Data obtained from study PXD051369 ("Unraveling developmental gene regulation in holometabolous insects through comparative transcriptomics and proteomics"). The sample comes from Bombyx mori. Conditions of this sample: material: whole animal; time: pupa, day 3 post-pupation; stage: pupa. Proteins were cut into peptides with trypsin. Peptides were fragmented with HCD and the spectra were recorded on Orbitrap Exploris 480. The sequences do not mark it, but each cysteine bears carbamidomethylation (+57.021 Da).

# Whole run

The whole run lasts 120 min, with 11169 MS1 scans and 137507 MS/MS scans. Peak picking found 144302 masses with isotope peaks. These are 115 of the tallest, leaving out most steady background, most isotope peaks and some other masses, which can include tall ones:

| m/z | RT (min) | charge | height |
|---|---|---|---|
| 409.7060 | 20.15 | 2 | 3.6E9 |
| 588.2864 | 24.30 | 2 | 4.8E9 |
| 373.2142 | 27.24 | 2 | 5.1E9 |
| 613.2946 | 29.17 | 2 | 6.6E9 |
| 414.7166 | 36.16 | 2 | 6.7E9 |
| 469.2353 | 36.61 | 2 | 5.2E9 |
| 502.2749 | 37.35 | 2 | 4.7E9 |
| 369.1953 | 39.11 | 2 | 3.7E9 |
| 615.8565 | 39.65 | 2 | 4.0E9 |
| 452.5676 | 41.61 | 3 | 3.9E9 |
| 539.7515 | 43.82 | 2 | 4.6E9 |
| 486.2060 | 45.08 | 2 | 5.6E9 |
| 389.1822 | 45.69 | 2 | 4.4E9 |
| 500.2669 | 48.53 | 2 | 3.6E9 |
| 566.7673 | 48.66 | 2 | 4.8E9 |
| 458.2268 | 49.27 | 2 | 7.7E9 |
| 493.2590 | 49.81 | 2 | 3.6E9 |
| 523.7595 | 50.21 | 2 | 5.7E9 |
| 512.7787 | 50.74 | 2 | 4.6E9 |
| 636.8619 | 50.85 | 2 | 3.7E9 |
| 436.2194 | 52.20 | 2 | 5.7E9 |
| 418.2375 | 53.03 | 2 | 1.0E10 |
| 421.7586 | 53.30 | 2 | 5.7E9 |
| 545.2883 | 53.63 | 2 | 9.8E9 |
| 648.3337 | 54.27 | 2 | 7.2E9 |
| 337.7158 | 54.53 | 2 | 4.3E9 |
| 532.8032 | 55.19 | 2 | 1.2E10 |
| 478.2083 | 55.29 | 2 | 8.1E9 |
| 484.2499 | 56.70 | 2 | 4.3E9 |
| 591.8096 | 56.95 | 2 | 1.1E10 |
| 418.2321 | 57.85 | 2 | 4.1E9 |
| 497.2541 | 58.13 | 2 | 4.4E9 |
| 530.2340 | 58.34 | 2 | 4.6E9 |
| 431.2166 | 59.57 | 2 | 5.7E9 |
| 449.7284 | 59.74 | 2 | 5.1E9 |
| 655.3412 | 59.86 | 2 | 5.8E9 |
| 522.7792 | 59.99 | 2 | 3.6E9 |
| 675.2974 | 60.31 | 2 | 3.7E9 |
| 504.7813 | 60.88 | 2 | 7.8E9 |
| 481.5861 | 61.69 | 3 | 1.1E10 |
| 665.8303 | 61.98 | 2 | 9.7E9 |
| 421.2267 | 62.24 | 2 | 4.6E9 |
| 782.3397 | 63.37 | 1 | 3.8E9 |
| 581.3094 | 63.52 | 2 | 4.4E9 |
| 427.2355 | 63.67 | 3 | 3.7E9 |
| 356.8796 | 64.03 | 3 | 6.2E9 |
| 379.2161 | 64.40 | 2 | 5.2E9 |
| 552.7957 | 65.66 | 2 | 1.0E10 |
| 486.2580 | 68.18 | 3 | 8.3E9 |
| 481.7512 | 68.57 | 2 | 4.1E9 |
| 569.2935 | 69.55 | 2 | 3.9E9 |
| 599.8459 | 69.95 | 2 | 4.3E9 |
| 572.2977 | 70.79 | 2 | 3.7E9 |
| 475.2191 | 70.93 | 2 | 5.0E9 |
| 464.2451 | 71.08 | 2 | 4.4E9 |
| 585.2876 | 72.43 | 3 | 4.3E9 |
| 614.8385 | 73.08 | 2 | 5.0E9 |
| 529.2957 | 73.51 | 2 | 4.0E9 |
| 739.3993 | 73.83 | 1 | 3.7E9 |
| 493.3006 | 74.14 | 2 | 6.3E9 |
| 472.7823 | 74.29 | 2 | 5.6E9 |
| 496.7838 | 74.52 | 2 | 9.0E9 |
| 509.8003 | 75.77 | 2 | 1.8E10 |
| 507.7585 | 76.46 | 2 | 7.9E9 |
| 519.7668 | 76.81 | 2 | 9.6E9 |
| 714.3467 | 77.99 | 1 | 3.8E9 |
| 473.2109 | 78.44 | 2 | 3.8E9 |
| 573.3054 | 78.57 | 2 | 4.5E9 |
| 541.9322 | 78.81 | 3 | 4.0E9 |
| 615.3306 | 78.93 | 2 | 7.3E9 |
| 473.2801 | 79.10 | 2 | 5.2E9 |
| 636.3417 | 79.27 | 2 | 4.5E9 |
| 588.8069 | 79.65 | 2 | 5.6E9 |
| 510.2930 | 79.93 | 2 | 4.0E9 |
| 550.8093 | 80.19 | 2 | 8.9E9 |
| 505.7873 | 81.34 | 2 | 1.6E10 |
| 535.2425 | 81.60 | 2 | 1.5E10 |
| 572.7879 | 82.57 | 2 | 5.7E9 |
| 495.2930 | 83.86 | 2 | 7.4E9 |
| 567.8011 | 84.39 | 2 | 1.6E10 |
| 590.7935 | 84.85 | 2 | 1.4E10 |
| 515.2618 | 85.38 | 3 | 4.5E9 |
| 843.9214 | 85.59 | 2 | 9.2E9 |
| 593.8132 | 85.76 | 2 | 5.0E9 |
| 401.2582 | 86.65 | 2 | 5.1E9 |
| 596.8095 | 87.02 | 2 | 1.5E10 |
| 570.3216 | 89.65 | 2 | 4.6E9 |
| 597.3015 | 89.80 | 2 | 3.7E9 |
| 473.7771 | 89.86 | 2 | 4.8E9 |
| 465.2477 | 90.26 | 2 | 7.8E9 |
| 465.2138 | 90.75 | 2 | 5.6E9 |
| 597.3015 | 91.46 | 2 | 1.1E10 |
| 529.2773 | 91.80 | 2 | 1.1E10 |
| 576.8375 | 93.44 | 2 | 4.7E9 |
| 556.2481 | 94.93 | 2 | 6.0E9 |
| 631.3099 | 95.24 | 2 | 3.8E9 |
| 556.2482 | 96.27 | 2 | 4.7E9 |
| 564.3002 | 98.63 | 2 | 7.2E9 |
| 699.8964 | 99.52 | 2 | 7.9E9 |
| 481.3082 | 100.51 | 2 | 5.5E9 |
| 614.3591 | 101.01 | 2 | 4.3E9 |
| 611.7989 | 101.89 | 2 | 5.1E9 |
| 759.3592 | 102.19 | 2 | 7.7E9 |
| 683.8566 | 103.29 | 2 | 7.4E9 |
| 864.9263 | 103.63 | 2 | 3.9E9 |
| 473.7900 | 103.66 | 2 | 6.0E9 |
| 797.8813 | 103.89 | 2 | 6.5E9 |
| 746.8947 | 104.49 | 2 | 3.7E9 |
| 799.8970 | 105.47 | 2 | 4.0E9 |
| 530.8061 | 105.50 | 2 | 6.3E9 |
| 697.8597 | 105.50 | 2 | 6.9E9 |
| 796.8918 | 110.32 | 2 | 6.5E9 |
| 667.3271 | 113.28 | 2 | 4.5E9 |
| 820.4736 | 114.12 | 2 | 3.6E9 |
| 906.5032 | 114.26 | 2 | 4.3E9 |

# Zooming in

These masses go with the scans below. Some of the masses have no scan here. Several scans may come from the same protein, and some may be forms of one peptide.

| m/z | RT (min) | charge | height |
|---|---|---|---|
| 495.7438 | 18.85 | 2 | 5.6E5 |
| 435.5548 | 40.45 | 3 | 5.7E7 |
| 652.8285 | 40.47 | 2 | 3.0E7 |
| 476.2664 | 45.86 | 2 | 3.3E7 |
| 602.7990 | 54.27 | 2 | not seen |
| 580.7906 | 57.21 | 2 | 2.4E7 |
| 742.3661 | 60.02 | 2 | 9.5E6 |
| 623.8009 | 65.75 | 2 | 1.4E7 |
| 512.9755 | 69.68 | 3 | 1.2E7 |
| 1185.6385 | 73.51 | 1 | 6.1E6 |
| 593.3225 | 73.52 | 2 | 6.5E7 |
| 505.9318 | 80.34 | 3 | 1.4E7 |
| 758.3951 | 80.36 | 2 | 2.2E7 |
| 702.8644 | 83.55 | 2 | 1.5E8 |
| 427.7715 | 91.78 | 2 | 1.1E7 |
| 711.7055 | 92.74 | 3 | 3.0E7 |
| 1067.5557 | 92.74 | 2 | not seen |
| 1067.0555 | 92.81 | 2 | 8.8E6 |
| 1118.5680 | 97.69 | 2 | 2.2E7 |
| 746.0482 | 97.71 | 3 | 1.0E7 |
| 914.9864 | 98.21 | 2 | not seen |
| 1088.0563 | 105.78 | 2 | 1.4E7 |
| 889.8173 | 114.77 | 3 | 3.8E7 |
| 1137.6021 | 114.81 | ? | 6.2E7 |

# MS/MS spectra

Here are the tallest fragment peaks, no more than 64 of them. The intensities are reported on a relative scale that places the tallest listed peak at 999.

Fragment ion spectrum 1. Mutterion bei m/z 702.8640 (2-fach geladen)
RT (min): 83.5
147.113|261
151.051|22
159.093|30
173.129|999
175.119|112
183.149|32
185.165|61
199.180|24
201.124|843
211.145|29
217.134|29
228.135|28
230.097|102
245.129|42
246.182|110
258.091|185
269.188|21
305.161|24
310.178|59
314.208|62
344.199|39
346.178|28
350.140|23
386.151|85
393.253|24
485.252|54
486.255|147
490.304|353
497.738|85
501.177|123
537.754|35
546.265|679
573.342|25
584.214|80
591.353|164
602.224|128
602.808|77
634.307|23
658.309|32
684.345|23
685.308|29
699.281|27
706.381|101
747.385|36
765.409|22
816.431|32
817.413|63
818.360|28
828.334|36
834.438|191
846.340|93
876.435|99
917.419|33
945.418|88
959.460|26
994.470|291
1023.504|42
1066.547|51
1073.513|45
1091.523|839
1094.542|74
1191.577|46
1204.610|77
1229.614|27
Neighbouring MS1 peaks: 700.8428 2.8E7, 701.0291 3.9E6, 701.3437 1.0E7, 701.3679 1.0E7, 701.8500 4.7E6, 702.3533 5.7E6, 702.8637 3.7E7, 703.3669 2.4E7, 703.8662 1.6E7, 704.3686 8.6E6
Fragment annotation: y1 = 147.113, a2 = 173.129, internal LP-CO = 183.149, b2 = 201.124, internal LP = 211.145, internal PF-CO = 217.134, internal PC-CO = 230.097, internal PF = 245.129, y2 = 246.182, internal PC = 258.091, b3 = 314.208, internal PFV = 344.199, internal TPF = 346.178, internal PCQ = 386.151, y3 = 393.253, y4 = 490.304, y8^2 = 497.738, internal PCQD = 501.177, y9-NH3^2 = 537.754, y9^2 = 546.265, y5-H2O = 573.342, y5 = 591.353, internal PCQDT = 602.224, y10^2 = 602.808, internal PCQDTP = 699.281, y6 = 706.381, y7-H2O = 816.431, y7-NH3 = 817.413, y7 = 834.438, y8 = 994.470, y9-H2O = 1073.513, y9 = 1091.523, y10 = 1204.610
Potential peptides:
1) SILPCQDTPFVK (0.99)

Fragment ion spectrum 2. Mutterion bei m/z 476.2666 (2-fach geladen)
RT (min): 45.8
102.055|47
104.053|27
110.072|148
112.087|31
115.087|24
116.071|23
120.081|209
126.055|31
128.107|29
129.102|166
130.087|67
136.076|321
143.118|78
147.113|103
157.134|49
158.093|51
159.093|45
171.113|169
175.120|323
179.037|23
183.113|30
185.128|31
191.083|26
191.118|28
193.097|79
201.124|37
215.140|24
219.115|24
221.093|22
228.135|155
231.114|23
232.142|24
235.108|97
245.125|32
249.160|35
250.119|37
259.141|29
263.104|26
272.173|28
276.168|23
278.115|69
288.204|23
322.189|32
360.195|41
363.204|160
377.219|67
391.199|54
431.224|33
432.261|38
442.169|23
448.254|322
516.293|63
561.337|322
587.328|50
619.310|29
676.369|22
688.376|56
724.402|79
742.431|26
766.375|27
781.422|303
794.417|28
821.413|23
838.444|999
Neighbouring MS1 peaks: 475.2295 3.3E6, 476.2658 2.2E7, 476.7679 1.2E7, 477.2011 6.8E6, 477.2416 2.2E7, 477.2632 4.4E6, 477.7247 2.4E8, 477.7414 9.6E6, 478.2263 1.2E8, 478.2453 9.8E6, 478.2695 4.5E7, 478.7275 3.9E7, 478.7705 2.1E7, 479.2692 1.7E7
Fragment annotation: Imm-R-NH3 = 112.087, Imm-Y = 136.076, a2 = 143.118, internal IA-CO = 157.134, y1-NH3 = 158.093, b2 = 171.113, y1 = 175.120, internal IA = 185.128, internal GY-CO = 193.097, internal GY = 221.093, b3 = 228.135, y2-NH3 = 259.141, y2 = 276.168, internal GGY = 278.115, a4 = 363.204, y3 = 377.219, b4 = 391.199, y4-NH3 = 431.224, y4 = 448.254, y5 = 561.337, b7 = 676.369, y6 = 724.402, y7 = 781.422, y8-NH3 = 821.413, y8 = 838.444
Potential peptides:
1) IGGYIATTR (0.99)

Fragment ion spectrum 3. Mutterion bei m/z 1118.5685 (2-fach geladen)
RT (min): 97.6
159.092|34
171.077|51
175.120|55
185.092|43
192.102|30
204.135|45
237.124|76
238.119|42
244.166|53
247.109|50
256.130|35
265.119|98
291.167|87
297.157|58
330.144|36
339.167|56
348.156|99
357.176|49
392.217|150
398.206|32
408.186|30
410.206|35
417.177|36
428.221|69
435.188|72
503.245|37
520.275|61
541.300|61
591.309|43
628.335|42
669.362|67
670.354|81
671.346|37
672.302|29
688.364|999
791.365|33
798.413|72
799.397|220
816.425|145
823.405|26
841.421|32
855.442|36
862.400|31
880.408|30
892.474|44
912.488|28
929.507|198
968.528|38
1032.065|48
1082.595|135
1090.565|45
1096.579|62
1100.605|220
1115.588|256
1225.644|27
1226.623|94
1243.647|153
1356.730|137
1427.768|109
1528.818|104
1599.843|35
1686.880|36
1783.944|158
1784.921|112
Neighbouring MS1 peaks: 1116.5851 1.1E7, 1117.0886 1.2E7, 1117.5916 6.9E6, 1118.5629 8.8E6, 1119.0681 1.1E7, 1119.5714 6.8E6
Fragment annotation: Imm-W = 159.092, internal SP = 185.092, y2 = 204.135, a2 = 237.124, internal PSA-H2O = 238.119, b2-H2O = 247.109, internal PSA = 256.130, b2 = 265.119, y3 = 291.167, internal QPA = 297.157, b3-H2O = 348.156, internal PSAT = 357.176, y4 = 392.217, internal PAQT = 398.206, b4-H2O = 435.188, y5-NH3 = 503.245, y5 = 520.275, internal PSATAL = 541.300, y6 = 591.309, y7-H2O = 670.354, y7 = 688.364, b8-H2O = 791.365, y8-H2O = 798.413, y8-NH3 = 799.397, y8 = 816.425, b9-H2O = 862.400, b9 = 880.408, y17^2 = 892.474, y9-NH3 = 912.488, y9 = 929.507, y10 = 1115.588, y11-H2O = 1225.644, y11-NH3 = 1226.623, y11 = 1243.647, y12 = 1356.730, y13 = 1427.768, y14 = 1528.818, y15 = 1599.843, y16 = 1686.880, y17 = 1783.944
Potential peptides:
1) YTTSPSATALQWLQPAQTSGK (0.99)

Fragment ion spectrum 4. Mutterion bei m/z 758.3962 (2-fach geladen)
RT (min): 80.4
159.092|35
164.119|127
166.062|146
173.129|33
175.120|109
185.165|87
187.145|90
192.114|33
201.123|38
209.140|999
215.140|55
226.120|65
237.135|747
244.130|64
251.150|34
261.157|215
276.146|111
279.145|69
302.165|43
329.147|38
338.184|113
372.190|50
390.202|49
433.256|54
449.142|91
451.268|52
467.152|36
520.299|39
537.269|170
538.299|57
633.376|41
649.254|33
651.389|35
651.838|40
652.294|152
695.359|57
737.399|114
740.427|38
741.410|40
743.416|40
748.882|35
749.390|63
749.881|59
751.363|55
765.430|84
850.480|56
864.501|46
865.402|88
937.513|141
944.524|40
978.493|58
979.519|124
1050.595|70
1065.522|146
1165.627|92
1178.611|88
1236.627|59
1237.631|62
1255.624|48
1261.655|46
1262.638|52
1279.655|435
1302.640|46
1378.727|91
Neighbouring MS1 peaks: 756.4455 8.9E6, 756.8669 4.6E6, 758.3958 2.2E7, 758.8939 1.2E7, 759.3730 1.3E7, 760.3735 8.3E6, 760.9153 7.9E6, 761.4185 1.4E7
Fragment annotation: internal VT-CO = 173.129, internal TL-CO = 187.145, internal VT = 201.123, a2 = 209.140, internal TL = 215.140, b2 = 237.135, y2-NH3 = 244.130, y2 = 261.157, internal NVD = 329.147, b3 = 338.184, y3-H2O = 372.190, y3 = 390.202, b4-H2O = 433.256, b4 = 451.268, y4 = 537.269, b5 = 538.299, b6-H2O = 633.376, b6 = 651.389, y5 = 652.294, precursor-H2O^2 = 749.390, precursor-NH3^2 = 749.881, y6 = 751.363, b7 = 765.430, b8 = 864.501, y7 = 865.402, y8 = 978.493, b9 = 979.519, y9 = 1065.522, y10 = 1178.611, b11-H2O = 1237.631, b11 = 1255.624, y11-H2O = 1261.655, y11-NH3 = 1262.638, y11 = 1279.655, y12 = 1378.727
Potential peptides:
1) HVTLSLNVDFENK (0.99)

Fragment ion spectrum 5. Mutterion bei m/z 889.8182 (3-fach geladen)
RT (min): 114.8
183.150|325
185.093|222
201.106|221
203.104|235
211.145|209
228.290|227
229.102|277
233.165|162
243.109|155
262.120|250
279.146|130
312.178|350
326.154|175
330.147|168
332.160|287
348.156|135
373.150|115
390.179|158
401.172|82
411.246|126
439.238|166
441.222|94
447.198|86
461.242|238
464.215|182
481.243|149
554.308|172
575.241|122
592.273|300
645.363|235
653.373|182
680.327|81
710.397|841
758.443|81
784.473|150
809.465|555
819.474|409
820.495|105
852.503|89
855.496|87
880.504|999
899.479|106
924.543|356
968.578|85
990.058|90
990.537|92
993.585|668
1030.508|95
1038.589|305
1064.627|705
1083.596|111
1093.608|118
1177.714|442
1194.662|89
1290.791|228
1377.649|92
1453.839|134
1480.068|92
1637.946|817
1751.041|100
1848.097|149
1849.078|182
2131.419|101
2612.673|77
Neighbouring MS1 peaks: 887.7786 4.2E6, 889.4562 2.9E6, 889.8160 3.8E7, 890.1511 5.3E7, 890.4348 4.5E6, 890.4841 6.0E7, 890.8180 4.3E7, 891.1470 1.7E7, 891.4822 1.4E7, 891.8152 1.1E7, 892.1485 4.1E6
Fragment annotation: internal PL-CO = 183.150, b2-H2O = 185.093, internal PM-CO = 201.106, b2 = 203.104, internal PL = 211.145, internal PM = 229.102, internal NQ = 243.109, internal FN = 262.120, y2 = 312.178, internal PMP = 326.154, internal PSY-H2O = 330.147, b3-H2O = 332.160, internal PSY = 348.156, internal FNQ = 390.179, internal PMPL = 439.238, y3 = 441.222, internal LPSY = 461.242, b4 = 464.215, y4 = 554.308, b5-NH3 = 575.241, b5 = 592.273, internal PSYLLA = 645.363, y5 = 653.373, y6 = 710.397, y7 = 809.465, y15^2 = 819.474, y8 = 880.504, y17^2 = 924.543, y18^2 = 990.058, y9 = 993.585, b9 = 1030.508, y19^2 = 1038.589, y10 = 1064.627, y20-H2O^2 = 1093.608, y11 = 1177.714, y12 = 1290.791, b12 = 1377.649, y13 = 1453.839, y15 = 1637.946, y16 = 1751.041, y17 = 1848.097
Potential peptides:
1) TTFNQPMPLPSYLLAIAVGVLEHR (0.99)

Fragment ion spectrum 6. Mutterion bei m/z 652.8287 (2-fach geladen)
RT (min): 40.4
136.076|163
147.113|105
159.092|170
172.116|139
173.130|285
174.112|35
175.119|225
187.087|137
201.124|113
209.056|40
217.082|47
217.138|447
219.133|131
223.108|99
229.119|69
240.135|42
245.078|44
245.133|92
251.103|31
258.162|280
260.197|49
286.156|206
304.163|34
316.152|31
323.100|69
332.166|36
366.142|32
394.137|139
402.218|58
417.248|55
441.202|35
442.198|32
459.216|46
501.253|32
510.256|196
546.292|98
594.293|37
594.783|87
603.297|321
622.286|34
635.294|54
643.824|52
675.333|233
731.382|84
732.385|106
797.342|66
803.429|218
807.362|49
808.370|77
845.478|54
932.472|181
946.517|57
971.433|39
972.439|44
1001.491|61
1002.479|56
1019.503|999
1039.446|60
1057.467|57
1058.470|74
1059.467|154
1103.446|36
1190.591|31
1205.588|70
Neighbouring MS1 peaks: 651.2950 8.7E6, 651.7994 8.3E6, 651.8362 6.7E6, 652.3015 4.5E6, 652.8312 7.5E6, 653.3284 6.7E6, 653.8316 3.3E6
Fragment annotation: Imm-W = 159.092, y1 = 175.119, internal SE = 217.082, a2 = 258.162, b2 = 286.156, y2 = 304.163, y6^2 = 402.218, y3 = 417.248, b8^2 = 501.253, y8^2 = 510.256, y4 = 546.292, y9-H2O^2 = 594.293, y9-NH3^2 = 594.783, y9^2 = 603.297, precursor-H2O^2 = 643.824, y5 = 675.333, y6 = 803.429, y7 = 932.472, b8 = 1001.491, y8-NH3 = 1002.479, y8 = 1019.503, y9 = 1205.588
Potential peptides:
1) VWSEKEEIER (0.99)

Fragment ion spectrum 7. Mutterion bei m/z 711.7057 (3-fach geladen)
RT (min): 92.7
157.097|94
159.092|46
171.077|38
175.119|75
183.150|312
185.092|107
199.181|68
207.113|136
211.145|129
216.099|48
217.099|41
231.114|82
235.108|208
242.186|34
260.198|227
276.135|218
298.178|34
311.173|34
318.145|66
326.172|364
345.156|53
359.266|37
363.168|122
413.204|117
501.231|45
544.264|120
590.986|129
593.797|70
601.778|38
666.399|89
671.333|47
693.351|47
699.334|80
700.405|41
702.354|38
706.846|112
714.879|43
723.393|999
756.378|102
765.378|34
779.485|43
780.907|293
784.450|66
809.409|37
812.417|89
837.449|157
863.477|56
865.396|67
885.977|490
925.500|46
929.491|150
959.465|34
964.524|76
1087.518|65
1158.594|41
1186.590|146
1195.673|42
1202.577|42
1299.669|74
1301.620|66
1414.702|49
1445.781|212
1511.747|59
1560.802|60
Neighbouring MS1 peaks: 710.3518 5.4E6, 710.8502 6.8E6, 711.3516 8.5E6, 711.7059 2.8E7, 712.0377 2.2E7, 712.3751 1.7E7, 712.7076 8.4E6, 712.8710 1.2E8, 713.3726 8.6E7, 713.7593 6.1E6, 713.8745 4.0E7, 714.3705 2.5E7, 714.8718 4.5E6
Fragment annotation: internal SP-CO = 157.097, internal PL-CO = 183.150, internal SP = 185.092, internal FS-CO = 207.113, internal PL = 211.145, internal FS-H2O = 217.099, internal FS = 235.108, y2-H2O = 242.186, y2 = 260.198, b3 = 276.135, internal SPL = 298.178, internal PLD = 326.172, b4-H2O = 345.156, y3 = 359.266, b4 = 363.168, internal SPLD = 413.204, y13-NH3^2 = 714.879, y13^2 = 723.393, y14^2 = 780.907, y15^2 = 837.449, y16^2 = 885.977, y17^2 = 929.491, y13 = 1445.781, y14 = 1560.802
Potential peptides:
1) GAFSPLDPSSFSRPEQAVIK (0.90)

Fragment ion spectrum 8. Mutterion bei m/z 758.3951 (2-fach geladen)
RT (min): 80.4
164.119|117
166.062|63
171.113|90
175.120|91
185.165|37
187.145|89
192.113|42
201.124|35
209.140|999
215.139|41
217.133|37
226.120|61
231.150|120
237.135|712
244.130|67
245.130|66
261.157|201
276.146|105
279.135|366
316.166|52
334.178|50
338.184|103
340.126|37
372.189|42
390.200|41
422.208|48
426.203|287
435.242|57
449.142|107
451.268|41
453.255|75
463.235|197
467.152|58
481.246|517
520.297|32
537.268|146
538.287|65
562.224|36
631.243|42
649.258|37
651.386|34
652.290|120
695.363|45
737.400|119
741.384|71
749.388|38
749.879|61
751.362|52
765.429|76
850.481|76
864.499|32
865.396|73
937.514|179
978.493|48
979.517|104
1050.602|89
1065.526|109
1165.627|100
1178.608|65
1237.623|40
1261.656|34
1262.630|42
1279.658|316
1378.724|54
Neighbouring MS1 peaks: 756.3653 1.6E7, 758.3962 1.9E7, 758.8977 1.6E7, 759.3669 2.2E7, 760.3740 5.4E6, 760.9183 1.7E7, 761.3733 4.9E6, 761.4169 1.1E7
Same precursor as scan 4 and at about the same time. Recurring here: that scan's y4, y5, y6, y8, y9, y10, y11 and y12.
Fragment annotation: internal TL-CO = 187.145, internal VT = 201.124, a2 = 209.140, internal TL = 215.139, b2 = 237.135, y2-NH3 = 244.130, y2 = 261.157, b3 = 338.184, y3-H2O = 372.189, y3 = 390.200, b4 = 451.268, y4 = 537.268, b6 = 651.386, y5 = 652.290, precursor-H2O^2 = 749.388, precursor-NH3^2 = 749.879, y6 = 751.362, b7 = 765.429, b8 = 864.499, y8 = 978.493, b9 = 979.517, y9 = 1065.526, y10 = 1178.608, b11-H2O = 1237.623, y11-H2O = 1261.656, y11-NH3 = 1262.630, y11 = 1279.658, y12 = 1378.724
Potential peptides:
1) HVTLSLNVDFENK (0.99)

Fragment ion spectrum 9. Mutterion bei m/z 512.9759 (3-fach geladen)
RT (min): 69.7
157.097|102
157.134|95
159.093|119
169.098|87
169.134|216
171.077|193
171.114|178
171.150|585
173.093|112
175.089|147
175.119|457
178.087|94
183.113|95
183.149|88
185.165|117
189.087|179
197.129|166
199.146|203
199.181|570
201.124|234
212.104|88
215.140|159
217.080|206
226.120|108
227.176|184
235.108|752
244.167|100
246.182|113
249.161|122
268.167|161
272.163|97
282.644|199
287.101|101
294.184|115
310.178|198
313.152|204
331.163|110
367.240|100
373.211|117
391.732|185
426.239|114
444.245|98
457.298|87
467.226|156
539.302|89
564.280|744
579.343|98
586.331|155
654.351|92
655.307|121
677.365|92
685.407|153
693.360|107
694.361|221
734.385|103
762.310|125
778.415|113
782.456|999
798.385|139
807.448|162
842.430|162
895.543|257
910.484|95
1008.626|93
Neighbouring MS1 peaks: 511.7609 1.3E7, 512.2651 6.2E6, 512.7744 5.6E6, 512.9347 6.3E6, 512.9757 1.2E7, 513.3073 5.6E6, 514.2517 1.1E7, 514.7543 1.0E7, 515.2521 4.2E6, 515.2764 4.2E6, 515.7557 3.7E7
Fragment annotation: a2 = 171.150, b2 = 199.146, y2 = 244.167, internal VTA = 272.163, internal TASA = 331.163, y7^2 = 391.732, y5 = 586.331, y6 = 685.407, y7 = 782.456, y8 = 895.543, y9 = 1008.626
Potential peptides:
1) VVTASAILPVEGRPK (0.98)

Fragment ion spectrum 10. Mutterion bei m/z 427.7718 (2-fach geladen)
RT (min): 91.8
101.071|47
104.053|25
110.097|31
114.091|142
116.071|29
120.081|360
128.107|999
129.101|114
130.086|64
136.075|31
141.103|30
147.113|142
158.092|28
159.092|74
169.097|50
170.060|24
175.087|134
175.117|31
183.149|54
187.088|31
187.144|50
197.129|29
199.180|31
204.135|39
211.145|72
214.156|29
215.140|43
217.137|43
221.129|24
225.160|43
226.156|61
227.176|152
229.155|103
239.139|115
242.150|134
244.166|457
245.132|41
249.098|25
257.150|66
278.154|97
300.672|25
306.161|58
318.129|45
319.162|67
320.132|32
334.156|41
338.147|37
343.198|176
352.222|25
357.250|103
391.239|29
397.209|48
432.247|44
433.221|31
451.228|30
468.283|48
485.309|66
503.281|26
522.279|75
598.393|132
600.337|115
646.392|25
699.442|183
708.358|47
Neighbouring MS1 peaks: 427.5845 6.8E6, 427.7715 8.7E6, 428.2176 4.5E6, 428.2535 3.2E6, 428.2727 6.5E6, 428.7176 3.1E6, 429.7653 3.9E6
Fragment annotation: Imm-Q = 101.071, a1 = 128.107, y1-H2O = 129.101, y1-NH3 = 130.086, y1 = 147.113, internal LP-CO = 183.149, internal TI-CO = 187.144, internal TI-H2O = 197.129, internal LP = 211.145, internal IQ-CO = 214.156, internal TI = 215.140, y2-H2O = 226.156, a2 = 229.155, b2-H2O = 239.139, internal IQ = 242.150, y2 = 244.166, b2 = 257.150, internal TIQ = 343.198, b3-H2O = 352.222, y3 = 357.250, y4-NH3 = 468.283, y4 = 485.309, y5 = 598.393, y6 = 699.442
Potential peptides:
1) [+42.0106]-LTIQLPK (0.85)

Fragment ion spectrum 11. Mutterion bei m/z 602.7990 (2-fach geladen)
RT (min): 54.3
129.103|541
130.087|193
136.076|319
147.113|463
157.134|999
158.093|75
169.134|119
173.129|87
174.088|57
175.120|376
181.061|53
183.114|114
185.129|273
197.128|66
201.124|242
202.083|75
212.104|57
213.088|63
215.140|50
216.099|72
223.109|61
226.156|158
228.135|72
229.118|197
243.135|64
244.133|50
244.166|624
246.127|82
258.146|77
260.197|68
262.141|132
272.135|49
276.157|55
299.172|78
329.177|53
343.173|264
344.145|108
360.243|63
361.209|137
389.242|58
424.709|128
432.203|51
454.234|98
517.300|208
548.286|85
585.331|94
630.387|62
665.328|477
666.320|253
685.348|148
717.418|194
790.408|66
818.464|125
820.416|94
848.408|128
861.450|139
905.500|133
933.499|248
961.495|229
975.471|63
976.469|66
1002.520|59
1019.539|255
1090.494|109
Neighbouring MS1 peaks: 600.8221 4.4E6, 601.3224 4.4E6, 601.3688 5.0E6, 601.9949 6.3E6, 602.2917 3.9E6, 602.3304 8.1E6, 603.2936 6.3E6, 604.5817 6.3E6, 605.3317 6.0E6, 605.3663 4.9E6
Fragment annotation: y1-H2O = 129.103, y1-NH3 = 130.087, Imm-Y = 136.076, y1 = 147.113, a2 = 201.124, b2 = 229.118, b3 = 344.145, y4 = 454.234, y6 = 665.328, y8 = 861.450, y9 = 976.469
Potential peptides:
1) LDDPVPNYGSK (0.99)

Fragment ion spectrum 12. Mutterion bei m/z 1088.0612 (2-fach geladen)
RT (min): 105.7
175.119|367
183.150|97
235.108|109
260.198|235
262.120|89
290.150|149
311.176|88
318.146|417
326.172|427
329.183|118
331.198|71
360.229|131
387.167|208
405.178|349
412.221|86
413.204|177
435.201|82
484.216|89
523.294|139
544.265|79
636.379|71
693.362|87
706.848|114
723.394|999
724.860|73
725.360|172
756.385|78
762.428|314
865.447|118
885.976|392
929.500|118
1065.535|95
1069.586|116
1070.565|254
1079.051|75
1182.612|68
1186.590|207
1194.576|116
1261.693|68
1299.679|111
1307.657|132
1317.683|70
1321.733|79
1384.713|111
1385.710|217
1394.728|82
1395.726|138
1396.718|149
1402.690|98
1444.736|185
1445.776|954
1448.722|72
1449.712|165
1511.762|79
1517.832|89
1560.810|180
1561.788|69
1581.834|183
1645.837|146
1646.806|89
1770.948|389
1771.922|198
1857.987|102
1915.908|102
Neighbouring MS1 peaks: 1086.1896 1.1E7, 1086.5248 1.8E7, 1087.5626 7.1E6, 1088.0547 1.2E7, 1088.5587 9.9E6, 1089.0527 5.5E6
Compared with scan 7, this peptide measures about 42.01 Da heavier. Shared peaks include scan 7's y2, y13, y13^2, y14, y16^2 and y17^2. Shifted by that mass: that scan's b3 to 318.146, b4 to 405.178.
Fragment annotation: internal FS = 235.108, y2 = 260.198, a3 = 290.150, b3 = 318.146, internal PLD = 326.172, b4-H2O = 387.167, b4 = 405.178, internal SPLD = 413.204, b5-H2O = 484.216, y13^2 = 723.394, y16^2 = 885.976, y17^2 = 929.500, precursor-H2O^2 = 1079.051, y11 = 1261.693, y13 = 1445.776, y14 = 1560.810, y16 = 1770.948, y17 = 1857.987, b18 = 1915.908
Potential peptides:
1) [+42.0106]-GAFSPLDPSSFSRPEQAVIK (0.90)

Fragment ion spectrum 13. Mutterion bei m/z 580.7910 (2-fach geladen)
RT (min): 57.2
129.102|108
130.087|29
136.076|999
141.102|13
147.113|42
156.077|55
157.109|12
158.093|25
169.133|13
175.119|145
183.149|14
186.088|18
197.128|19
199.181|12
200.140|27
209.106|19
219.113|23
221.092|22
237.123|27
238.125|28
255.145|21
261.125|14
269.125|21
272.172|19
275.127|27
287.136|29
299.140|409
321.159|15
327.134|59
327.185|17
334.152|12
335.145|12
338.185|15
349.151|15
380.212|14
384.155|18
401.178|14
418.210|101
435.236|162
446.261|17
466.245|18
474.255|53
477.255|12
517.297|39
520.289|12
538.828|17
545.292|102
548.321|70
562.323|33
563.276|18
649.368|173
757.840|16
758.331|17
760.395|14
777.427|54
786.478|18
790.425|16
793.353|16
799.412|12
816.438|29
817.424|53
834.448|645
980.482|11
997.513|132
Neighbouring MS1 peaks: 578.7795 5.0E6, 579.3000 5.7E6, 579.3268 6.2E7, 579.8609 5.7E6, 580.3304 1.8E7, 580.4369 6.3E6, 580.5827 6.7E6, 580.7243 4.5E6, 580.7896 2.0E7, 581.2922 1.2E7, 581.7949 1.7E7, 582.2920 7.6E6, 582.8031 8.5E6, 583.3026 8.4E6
Fragment annotation: Imm-Y = 136.076, y1-H2O = 157.109, y1-NH3 = 158.093, y1 = 175.119, internal GQ = 186.088, internal YG = 221.092, internal PY = 261.125, internal GQT-H2O = 269.125, internal GQT = 287.136, a2 = 299.140, y2-NH3 = 321.159, b2 = 327.134, y2 = 338.185, internal YGQ = 349.151, y6-H2O^2 = 380.212, b3 = 384.155, y3-NH3 = 418.210, y3 = 435.236, y4 = 548.321, y5 = 649.368, y6-NH3 = 760.395, y6 = 777.427, y7-H2O = 816.438, y7-NH3 = 817.424, y7 = 834.448, y8-NH3 = 980.482, y8 = 997.513
Potential peptides:
1) YYGQTLPYR (0.99)

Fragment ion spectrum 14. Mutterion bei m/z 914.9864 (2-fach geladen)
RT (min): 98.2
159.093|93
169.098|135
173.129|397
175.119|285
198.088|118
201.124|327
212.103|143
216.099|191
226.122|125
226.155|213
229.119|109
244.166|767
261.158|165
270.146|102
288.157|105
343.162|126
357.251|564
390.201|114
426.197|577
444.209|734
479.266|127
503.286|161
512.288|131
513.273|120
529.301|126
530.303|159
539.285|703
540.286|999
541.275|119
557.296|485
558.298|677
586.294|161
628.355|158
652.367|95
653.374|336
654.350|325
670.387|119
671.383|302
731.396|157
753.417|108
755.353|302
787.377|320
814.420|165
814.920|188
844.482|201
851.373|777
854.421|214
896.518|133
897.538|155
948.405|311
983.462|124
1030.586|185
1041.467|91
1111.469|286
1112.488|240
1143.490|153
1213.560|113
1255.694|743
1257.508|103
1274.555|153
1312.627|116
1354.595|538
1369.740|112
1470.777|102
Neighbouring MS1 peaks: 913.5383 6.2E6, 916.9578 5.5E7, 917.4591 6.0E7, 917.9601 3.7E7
Fragment annotation: a2 = 173.129, b2 = 201.124, y2 = 261.158, b3-H2O = 270.146, b3 = 288.157, y3 = 390.201, y4 = 503.286, y11^2 = 628.355, y6 = 731.396, y15^2 = 814.920, y7 = 844.482, y9 = 1030.586, y11 = 1255.694, y12 = 1369.740, y13 = 1470.777
Potential peptides:
1) TVSATNPQSVIEVIENK (0.99)

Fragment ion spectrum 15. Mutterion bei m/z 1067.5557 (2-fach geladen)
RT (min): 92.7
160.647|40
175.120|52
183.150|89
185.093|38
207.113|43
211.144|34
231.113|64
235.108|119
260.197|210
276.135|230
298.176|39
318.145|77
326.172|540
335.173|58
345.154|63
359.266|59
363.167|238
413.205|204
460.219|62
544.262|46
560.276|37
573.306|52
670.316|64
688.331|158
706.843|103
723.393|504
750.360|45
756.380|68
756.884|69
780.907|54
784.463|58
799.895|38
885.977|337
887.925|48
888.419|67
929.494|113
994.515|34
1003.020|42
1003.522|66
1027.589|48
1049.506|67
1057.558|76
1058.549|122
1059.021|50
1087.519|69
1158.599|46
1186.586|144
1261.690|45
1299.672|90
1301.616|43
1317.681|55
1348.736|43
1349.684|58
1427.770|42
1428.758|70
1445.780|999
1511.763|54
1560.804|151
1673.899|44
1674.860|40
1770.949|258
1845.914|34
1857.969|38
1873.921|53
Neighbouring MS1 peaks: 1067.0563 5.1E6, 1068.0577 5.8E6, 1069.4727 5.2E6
Fragment annotation: internal PL-CO = 183.150, internal SP = 185.093, internal FS-CO = 207.113, internal PL = 211.144, internal FS = 235.108, y2 = 260.197, b3 = 276.135, internal SPL = 298.176, internal PLD = 326.172, a4 = 335.173, b4-H2O = 345.154, y3 = 359.266, b4 = 363.167, internal SPLD = 413.205, b5 = 460.219, b6 = 573.306, b7-H2O = 670.316, b7 = 688.331, y13^2 = 723.393, y14^2 = 780.907, y7 = 784.463, y16^2 = 885.977, b17^2 = 887.925, b17^2 isotope = 888.419, y17^2 = 929.494, y18-NH3^2 = 994.515, y18^2 = 1003.020, y18^2 isotope = 1003.522, y9 = 1027.589, precursor-NH3^2 = 1058.549, y11 = 1261.690, y12 = 1348.736, y13-H2O = 1427.770, y13-NH3 = 1428.758, y13 = 1445.780, y14 = 1560.804, y15 = 1673.899, y16 = 1770.949, a18 = 1845.914, y17 = 1857.969, b18 = 1873.921
Potential peptides:
1) GAFSPLDPSSFSRPEQAVIK at M+1 (0.99)

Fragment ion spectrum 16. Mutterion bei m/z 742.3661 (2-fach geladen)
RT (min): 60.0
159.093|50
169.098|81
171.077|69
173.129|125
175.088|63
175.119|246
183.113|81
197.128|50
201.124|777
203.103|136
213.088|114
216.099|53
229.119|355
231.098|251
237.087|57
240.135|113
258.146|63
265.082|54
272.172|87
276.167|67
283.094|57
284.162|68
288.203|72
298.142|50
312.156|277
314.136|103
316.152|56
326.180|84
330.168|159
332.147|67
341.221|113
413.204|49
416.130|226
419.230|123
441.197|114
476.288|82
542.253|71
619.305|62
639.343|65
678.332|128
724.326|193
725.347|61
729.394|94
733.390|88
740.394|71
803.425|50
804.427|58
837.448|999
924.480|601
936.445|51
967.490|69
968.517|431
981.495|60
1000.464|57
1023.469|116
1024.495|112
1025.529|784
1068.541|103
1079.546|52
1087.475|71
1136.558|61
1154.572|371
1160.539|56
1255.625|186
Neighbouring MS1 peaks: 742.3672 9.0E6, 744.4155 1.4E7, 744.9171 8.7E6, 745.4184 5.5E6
Fragment annotation: y1 = 175.119, a2 = 201.124, internal TE-CO = 203.103, internal TE-H2O = 213.088, b2 = 229.119, internal TE = 231.098, y2 = 276.167, b3-H2O = 312.156, internal TET-H2O = 314.136, b3 = 330.168, internal TET = 332.147, y7^2 = 419.230, b4-H2O = 441.197, y4 = 476.288, y11-H2O^2 = 619.305, y5 = 639.343, y6 = 740.394, y7 = 837.448, y8 = 924.480, y9 = 1025.529, y10-H2O = 1136.558, y10 = 1154.572, y11 = 1255.625
Potential peptides:
1) DLTETSPTYTVTR (0.99)

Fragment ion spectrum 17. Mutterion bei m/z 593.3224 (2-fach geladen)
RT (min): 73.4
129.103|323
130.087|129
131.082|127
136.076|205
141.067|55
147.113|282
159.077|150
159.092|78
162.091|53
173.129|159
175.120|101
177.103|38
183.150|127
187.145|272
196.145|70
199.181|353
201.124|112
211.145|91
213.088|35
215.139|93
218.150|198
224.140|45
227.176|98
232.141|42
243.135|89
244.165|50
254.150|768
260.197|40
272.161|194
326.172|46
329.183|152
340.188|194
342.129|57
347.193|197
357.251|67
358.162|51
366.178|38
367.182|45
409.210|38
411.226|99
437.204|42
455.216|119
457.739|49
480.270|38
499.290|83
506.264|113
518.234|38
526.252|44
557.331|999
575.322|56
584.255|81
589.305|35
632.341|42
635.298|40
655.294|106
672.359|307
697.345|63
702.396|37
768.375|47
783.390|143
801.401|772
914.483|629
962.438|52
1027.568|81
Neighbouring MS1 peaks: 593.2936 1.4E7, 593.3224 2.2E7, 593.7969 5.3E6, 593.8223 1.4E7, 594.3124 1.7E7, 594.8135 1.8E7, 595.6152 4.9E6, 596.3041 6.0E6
Fragment annotation: y1-H2O = 129.103, y1-NH3 = 130.087, a2 = 131.082, b2-H2O = 141.067, y1 = 147.113, b2 = 159.077, internal PI-CO = 183.150, internal LI-CO = 199.181, y2-NH3 = 201.124, internal PI = 211.145, internal DP = 213.088, internal IE-CO = 215.139, y2 = 218.150, internal LI = 227.176, internal IE = 243.135, a3 = 244.165, b3-H2O = 254.150, b3 = 272.161, internal DPI = 326.172, y3-H2O = 329.183, internal PIE = 340.188, internal EDP = 342.129, y3 = 347.193, internal IED = 358.162, internal PIEA = 411.226, internal IEDP = 455.216, y5 = 557.331, y6 = 672.359, y7-H2O = 783.390, y7 = 801.401, y8 = 914.483, y9 = 1027.568
Potential peptides:
1) ASLIEDPIEAK (0.99)

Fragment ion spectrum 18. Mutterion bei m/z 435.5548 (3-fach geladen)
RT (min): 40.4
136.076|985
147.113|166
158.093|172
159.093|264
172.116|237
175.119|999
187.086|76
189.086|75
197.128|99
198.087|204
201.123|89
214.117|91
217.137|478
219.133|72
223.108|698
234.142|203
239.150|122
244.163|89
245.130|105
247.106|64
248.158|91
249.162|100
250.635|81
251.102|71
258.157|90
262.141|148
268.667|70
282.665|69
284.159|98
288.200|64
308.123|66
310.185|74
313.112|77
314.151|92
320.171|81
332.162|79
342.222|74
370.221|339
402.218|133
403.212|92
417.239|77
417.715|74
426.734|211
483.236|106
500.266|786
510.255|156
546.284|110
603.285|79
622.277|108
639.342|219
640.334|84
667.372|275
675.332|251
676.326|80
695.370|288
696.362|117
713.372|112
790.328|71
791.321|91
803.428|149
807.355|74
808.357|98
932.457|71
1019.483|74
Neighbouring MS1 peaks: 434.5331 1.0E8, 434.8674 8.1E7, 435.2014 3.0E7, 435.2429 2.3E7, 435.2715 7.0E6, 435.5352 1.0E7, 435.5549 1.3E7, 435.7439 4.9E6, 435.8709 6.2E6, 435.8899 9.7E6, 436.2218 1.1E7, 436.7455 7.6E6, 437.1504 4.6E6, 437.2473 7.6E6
Same neutral mass as scan 6, at another charge and at about the same time. Recurring here: scan 6's y4, y5, y6, y6^2, y7, y8, y8^2 and y9^2.
Fragment annotation: y1-NH3 = 158.093, Imm-W = 159.093, y1 = 175.119, a2 = 258.157, y6^2 = 402.218, y3 = 417.239, internal KEEI = 500.266, y8^2 = 510.255, y4 = 546.284, y9^2 = 603.285, y5 = 675.332, y6 = 803.428, y7 = 932.457, y8 = 1019.483
Potential peptides:
1) VWSEKEEIER (0.99)

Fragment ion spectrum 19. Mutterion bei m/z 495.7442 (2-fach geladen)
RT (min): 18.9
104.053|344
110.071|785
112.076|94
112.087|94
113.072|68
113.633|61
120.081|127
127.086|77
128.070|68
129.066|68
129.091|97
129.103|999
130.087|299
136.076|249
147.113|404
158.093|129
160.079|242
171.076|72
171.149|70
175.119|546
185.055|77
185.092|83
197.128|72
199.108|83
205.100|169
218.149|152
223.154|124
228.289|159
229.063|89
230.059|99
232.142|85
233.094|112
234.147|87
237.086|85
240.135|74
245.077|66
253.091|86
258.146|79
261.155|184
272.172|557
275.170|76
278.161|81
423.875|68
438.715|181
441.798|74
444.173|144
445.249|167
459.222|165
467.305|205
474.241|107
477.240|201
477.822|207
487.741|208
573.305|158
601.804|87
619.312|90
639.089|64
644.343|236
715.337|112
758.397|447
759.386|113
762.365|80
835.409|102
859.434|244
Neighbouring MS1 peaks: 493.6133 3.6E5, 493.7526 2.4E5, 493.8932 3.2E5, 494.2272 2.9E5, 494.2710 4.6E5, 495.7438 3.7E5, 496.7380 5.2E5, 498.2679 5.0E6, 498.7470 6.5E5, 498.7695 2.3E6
Fragment annotation: Imm-M = 104.053, Imm-R-NH3 = 112.087, y1-NH3 = 158.093, y1 = 175.119, a2 = 205.100, b2 = 233.094, y4 = 445.249, y5 = 573.305, y6 = 644.343, y7 = 758.397, y8 = 859.434
Potential peptides:
1) MTNAQQAAR (0.95)

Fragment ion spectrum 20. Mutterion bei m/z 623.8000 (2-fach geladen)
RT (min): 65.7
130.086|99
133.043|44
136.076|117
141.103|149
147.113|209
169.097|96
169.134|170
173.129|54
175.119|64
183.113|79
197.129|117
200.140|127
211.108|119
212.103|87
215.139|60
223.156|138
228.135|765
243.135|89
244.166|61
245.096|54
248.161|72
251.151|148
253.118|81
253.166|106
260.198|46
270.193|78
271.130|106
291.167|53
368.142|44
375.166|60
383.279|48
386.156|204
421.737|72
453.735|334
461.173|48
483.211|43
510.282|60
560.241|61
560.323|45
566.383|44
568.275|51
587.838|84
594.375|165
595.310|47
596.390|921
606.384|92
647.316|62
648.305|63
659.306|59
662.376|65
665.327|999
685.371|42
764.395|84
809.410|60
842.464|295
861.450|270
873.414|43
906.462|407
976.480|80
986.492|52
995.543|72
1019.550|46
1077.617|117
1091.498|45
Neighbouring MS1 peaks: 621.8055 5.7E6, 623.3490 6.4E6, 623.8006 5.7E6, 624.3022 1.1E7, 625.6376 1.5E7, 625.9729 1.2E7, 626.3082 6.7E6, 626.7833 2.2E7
Compared with scan 11, the neutral mass is about 42.00 Da heavier. Shared peaks include that scan's y1, y6, y8 and y9. Shifted by that mass: that scan's b3 to 386.156.
Fragment annotation: y1-NH3 = 130.086, Imm-Y = 136.076, y1 = 147.113, a2 = 243.135, b2-H2O = 253.118, b2 = 271.130, y3 = 291.167, b3-H2O = 368.142, internal PNY = 375.166, b3 = 386.156, b4 = 483.211, y5 = 568.275, y6-H2O = 647.316, y6-NH3 = 648.305, y6 = 665.327, y7 = 764.395, y8 = 861.450, y9 = 976.480, y10 = 1091.498
Potential peptides:
1) [+42.0106]-LDDPVPNYGSK (0.85)

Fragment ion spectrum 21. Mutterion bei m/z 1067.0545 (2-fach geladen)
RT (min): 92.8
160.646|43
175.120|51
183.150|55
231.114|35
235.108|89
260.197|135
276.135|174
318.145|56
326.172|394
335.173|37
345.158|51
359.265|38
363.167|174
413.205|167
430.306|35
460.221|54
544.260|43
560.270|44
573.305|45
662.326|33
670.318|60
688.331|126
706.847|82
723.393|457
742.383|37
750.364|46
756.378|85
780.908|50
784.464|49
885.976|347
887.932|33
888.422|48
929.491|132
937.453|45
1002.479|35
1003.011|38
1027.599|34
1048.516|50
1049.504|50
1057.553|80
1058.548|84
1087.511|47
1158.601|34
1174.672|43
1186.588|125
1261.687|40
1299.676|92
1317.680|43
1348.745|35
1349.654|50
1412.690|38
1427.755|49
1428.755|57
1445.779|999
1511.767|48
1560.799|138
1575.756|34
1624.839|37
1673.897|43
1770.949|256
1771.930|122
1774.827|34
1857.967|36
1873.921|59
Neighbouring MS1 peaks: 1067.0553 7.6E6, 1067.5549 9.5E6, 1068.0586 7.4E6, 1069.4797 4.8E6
Same neutral mass as scan 7, at another charge and at about the same time. Recurring here: scan 7's y2, y3, y13, y13^2, y14, y14^2, y16^2 and y17^2.
Fragment annotation: internal FS = 235.108, y2 = 260.197, b3 = 276.135, internal PLD = 326.172, a4 = 335.173, b4-H2O = 345.158, y3 = 359.265, b4 = 363.167, internal SPLD = 413.205, y4 = 430.306, b5 = 460.221, b6 = 573.305, internal PSSFSR = 662.326, b7-H2O = 670.318, b7 = 688.331, y13^2 = 723.393, y14^2 = 780.908, y7 = 784.464, y16^2 = 885.976, b17^2 = 887.932, y17^2 = 929.491, b18^2 = 937.453, y18^2 = 1003.011, y9 = 1027.599, precursor-NH3^2 = 1058.548, y10 = 1174.672, y11 = 1261.687, y12 = 1348.745, b13 = 1349.654, y13-H2O = 1427.755, y13-NH3 = 1428.755, y13 = 1445.779, y14 = 1560.799, b15 = 1575.756, y15 = 1673.897, y16 = 1770.949, b17 = 1774.827, y17 = 1857.967, b18 = 1873.921
Potential peptides:
1) GAFSPLDPSSFSRPEQAVIK (0.99)

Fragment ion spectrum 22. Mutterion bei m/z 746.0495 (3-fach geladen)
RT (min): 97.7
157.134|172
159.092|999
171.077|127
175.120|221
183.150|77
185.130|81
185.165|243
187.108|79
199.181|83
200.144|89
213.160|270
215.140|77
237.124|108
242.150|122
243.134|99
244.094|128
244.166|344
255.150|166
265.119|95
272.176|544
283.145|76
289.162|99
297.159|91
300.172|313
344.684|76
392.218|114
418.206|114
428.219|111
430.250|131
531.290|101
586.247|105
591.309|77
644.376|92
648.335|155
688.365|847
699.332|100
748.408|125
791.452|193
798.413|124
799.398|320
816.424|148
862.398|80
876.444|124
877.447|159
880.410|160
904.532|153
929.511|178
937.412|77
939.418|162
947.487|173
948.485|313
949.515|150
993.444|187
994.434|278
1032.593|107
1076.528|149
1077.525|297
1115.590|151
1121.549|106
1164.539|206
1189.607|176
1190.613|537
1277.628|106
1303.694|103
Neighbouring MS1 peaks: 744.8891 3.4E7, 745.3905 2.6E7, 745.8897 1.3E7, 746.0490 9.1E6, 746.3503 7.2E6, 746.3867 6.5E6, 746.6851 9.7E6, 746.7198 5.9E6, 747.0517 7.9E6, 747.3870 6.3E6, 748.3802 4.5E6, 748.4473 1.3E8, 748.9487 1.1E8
The same neutral mass as scan 3, in a different charge state and at about the same time. Shared peaks include scan 3's b2, b9, y4, y6, y7, y8, y9 and y10.
Fragment annotation: Imm-W = 159.092, y2-NH3 = 187.108, a2 = 237.124, b2 = 265.119, internal QPA = 297.159, y7^2 = 344.684, y4 = 392.218, internal PSATA = 428.219, y6 = 591.309, y7 = 688.365, y8-H2O = 798.413, y8-NH3 = 799.398, y8 = 816.424, b9-H2O = 862.398, b9 = 880.410, y9 = 929.511, y10 = 1115.590, b11 = 1121.549
Potential peptides:
1) YTTSPSATALQWLQPAQTSGK (0.90)
Another precursor seems to contribute: WLLEAEVSVSAER, 2+, precursor 744.89. Ions: y1 = 175.120, b2 = 300.172, y6 = 648.335, y8 = 876.444, y9 = 947.487, y10 = 1076.528, y11 = 1189.607

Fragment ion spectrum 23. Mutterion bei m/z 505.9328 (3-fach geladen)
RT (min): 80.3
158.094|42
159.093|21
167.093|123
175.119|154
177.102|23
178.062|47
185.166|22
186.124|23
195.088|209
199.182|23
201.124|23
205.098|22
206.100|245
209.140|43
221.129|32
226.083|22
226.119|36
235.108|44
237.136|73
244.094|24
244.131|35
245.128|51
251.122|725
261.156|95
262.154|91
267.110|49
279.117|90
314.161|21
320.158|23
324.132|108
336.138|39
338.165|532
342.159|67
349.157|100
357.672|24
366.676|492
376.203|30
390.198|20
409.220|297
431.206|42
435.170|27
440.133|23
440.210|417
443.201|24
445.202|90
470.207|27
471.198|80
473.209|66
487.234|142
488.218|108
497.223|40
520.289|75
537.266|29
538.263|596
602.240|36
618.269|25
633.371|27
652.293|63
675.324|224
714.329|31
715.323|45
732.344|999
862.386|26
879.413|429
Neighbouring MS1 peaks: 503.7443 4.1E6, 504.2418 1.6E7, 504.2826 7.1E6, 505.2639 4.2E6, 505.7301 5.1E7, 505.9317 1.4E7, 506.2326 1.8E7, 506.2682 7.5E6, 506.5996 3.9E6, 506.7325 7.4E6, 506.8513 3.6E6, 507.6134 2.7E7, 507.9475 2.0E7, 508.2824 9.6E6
The same neutral mass as scan 8, in a different charge state and at about the same time. Recurring here: that scan's b2, y2, y3, y4 and y5.
Fragment annotation: a2 = 209.140, b2 = 237.136, y2-NH3 = 244.131, y2 = 261.156, y3 = 390.198, b5-H2O = 520.289, y4 = 537.266, b6-H2O = 633.371, y5 = 652.293
Potential peptides:
1) HVTLSLNVDFENK (0.90)

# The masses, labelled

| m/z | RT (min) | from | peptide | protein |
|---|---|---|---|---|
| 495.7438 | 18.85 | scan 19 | MTNAQQAAR | Serine protease K12H4.7 (A0A8R2AP13) |
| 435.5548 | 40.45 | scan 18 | VWSEKEEIER | Peptidase M1 leukotriene A4 hydrolase/aminopeptidase C-terminal domain-containing protein (A0A8R2DLU4) |
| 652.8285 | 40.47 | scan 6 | VWSEKEEIER | Peptidase M1 leukotriene A4 hydrolase/aminopeptidase C-terminal domain-containing protein (A0A8R2DLU4) |
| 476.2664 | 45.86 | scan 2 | IGGYIATTR | Serine protease K12H4.7 (A0A8R2AP13) |
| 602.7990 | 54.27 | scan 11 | LDDPVPNYGSK | Peptidase M1 leukotriene A4 hydrolase/aminopeptidase C-terminal domain-containing protein (A0A8R2DLU4) |
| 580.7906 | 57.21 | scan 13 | YYGQTLPYR | Serine protease K12H4.7 (A0A8R2AP13) |
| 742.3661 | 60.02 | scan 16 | DLTETSPTYTVTR | Serine protease K12H4.7 (A0A8R2AP13) |
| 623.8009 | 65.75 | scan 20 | [+42.0106]-LDDPVPNYGSK | Peptidase M1 leukotriene A4 hydrolase/aminopeptidase C-terminal domain-containing protein (A0A8R2DLU4) |
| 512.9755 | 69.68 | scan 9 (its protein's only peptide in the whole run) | VVTASAILPVEGRPK | RDD domain-containing protein (A0A8R2QRQ1) (rests on one peptide) |
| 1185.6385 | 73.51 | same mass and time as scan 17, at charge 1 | ASLIEDPIEAK | Peptidase M1 leukotriene A4 hydrolase/aminopeptidase C-terminal domain-containing protein (A0A8R2DLU4) |
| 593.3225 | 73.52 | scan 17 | ASLIEDPIEAK | Peptidase M1 leukotriene A4 hydrolase/aminopeptidase C-terminal domain-containing protein (A0A8R2DLU4) |
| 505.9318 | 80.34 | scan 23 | HVTLSLNVDFENK | Peptidase M1 leukotriene A4 hydrolase/aminopeptidase C-terminal domain-containing protein (A0A8R2DLU4) |
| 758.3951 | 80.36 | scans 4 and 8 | HVTLSLNVDFENK | Peptidase M1 leukotriene A4 hydrolase/aminopeptidase C-terminal domain-containing protein (A0A8R2DLU4) |
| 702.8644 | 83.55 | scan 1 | SILPCQDTPFVK | Peptidase M1 leukotriene A4 hydrolase/aminopeptidase C-terminal domain-containing protein (A0A8R2DLU4) |
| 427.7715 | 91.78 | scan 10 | [+42.0106]-LTIQLPK | Peptidase M1 leukotriene A4 hydrolase/aminopeptidase C-terminal domain-containing protein (A0A8R2DLU4) |
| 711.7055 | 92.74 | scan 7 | GAFSPLDPSSFSRPEQAVIK | Peptidase M1 leukotriene A4 hydrolase/aminopeptidase C-terminal domain-containing protein (A0A8R2DLU4) |
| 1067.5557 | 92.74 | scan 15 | GAFSPLDPSSFSRPEQAVIK at M+1 | Peptidase M1 leukotriene A4 hydrolase/aminopeptidase C-terminal domain-containing protein (A0A8R2DLU4) |
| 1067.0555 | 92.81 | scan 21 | GAFSPLDPSSFSRPEQAVIK | Peptidase M1 leukotriene A4 hydrolase/aminopeptidase C-terminal domain-containing protein (A0A8R2DLU4) |
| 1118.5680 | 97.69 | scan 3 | YTTSPSATALQWLQPAQTSGK | Peptidase M1 leukotriene A4 hydrolase/aminopeptidase C-terminal domain-containing protein (A0A8R2DLU4) |
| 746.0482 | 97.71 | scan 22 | YTTSPSATALQWLQPAQTSGK | Peptidase M1 leukotriene A4 hydrolase/aminopeptidase C-terminal domain-containing protein (A0A8R2DLU4) |
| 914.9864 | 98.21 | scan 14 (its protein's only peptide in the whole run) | TVSATNPQSVIEVIENK | aqp (rests on one peptide) |
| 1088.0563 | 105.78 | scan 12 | [+42.0106]-GAFSPLDPSSFSRPEQAVIK | Peptidase M1 leukotriene A4 hydrolase/aminopeptidase C-terminal domain-containing protein (A0A8R2DLU4) |
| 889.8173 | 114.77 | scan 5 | TTFNQPMPLPSYLLAIAVGVLEHR | Peptidase M1 leukotriene A4 hydrolase/aminopeptidase C-terminal domain-containing protein (A0A8R2DLU4) |
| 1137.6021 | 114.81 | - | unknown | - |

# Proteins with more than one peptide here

- Scans 1, 3, 4, 5, 6, 7, 8, 10, 11, 12, 15, 17, 18, 20, 21, 22 and 23: 9 peptides of Peptidase M1 leukotriene A4 hydrolase/aminopeptidase C-terminal domain-containing protein (732953, A0A8R2DLU4). These scans cover residues 66-98, 140-157, 240-260, 276-287, 316-339, 347-356 and 457-467 of its 740 residues.
- Scans 2, 13, 16 and 19: 4 peptides of Serine protease K12H4.7 (A0A8R2AP13). These scans cover residues 119-127, 307-315, 431-443 and 461-469 of its 479 residues.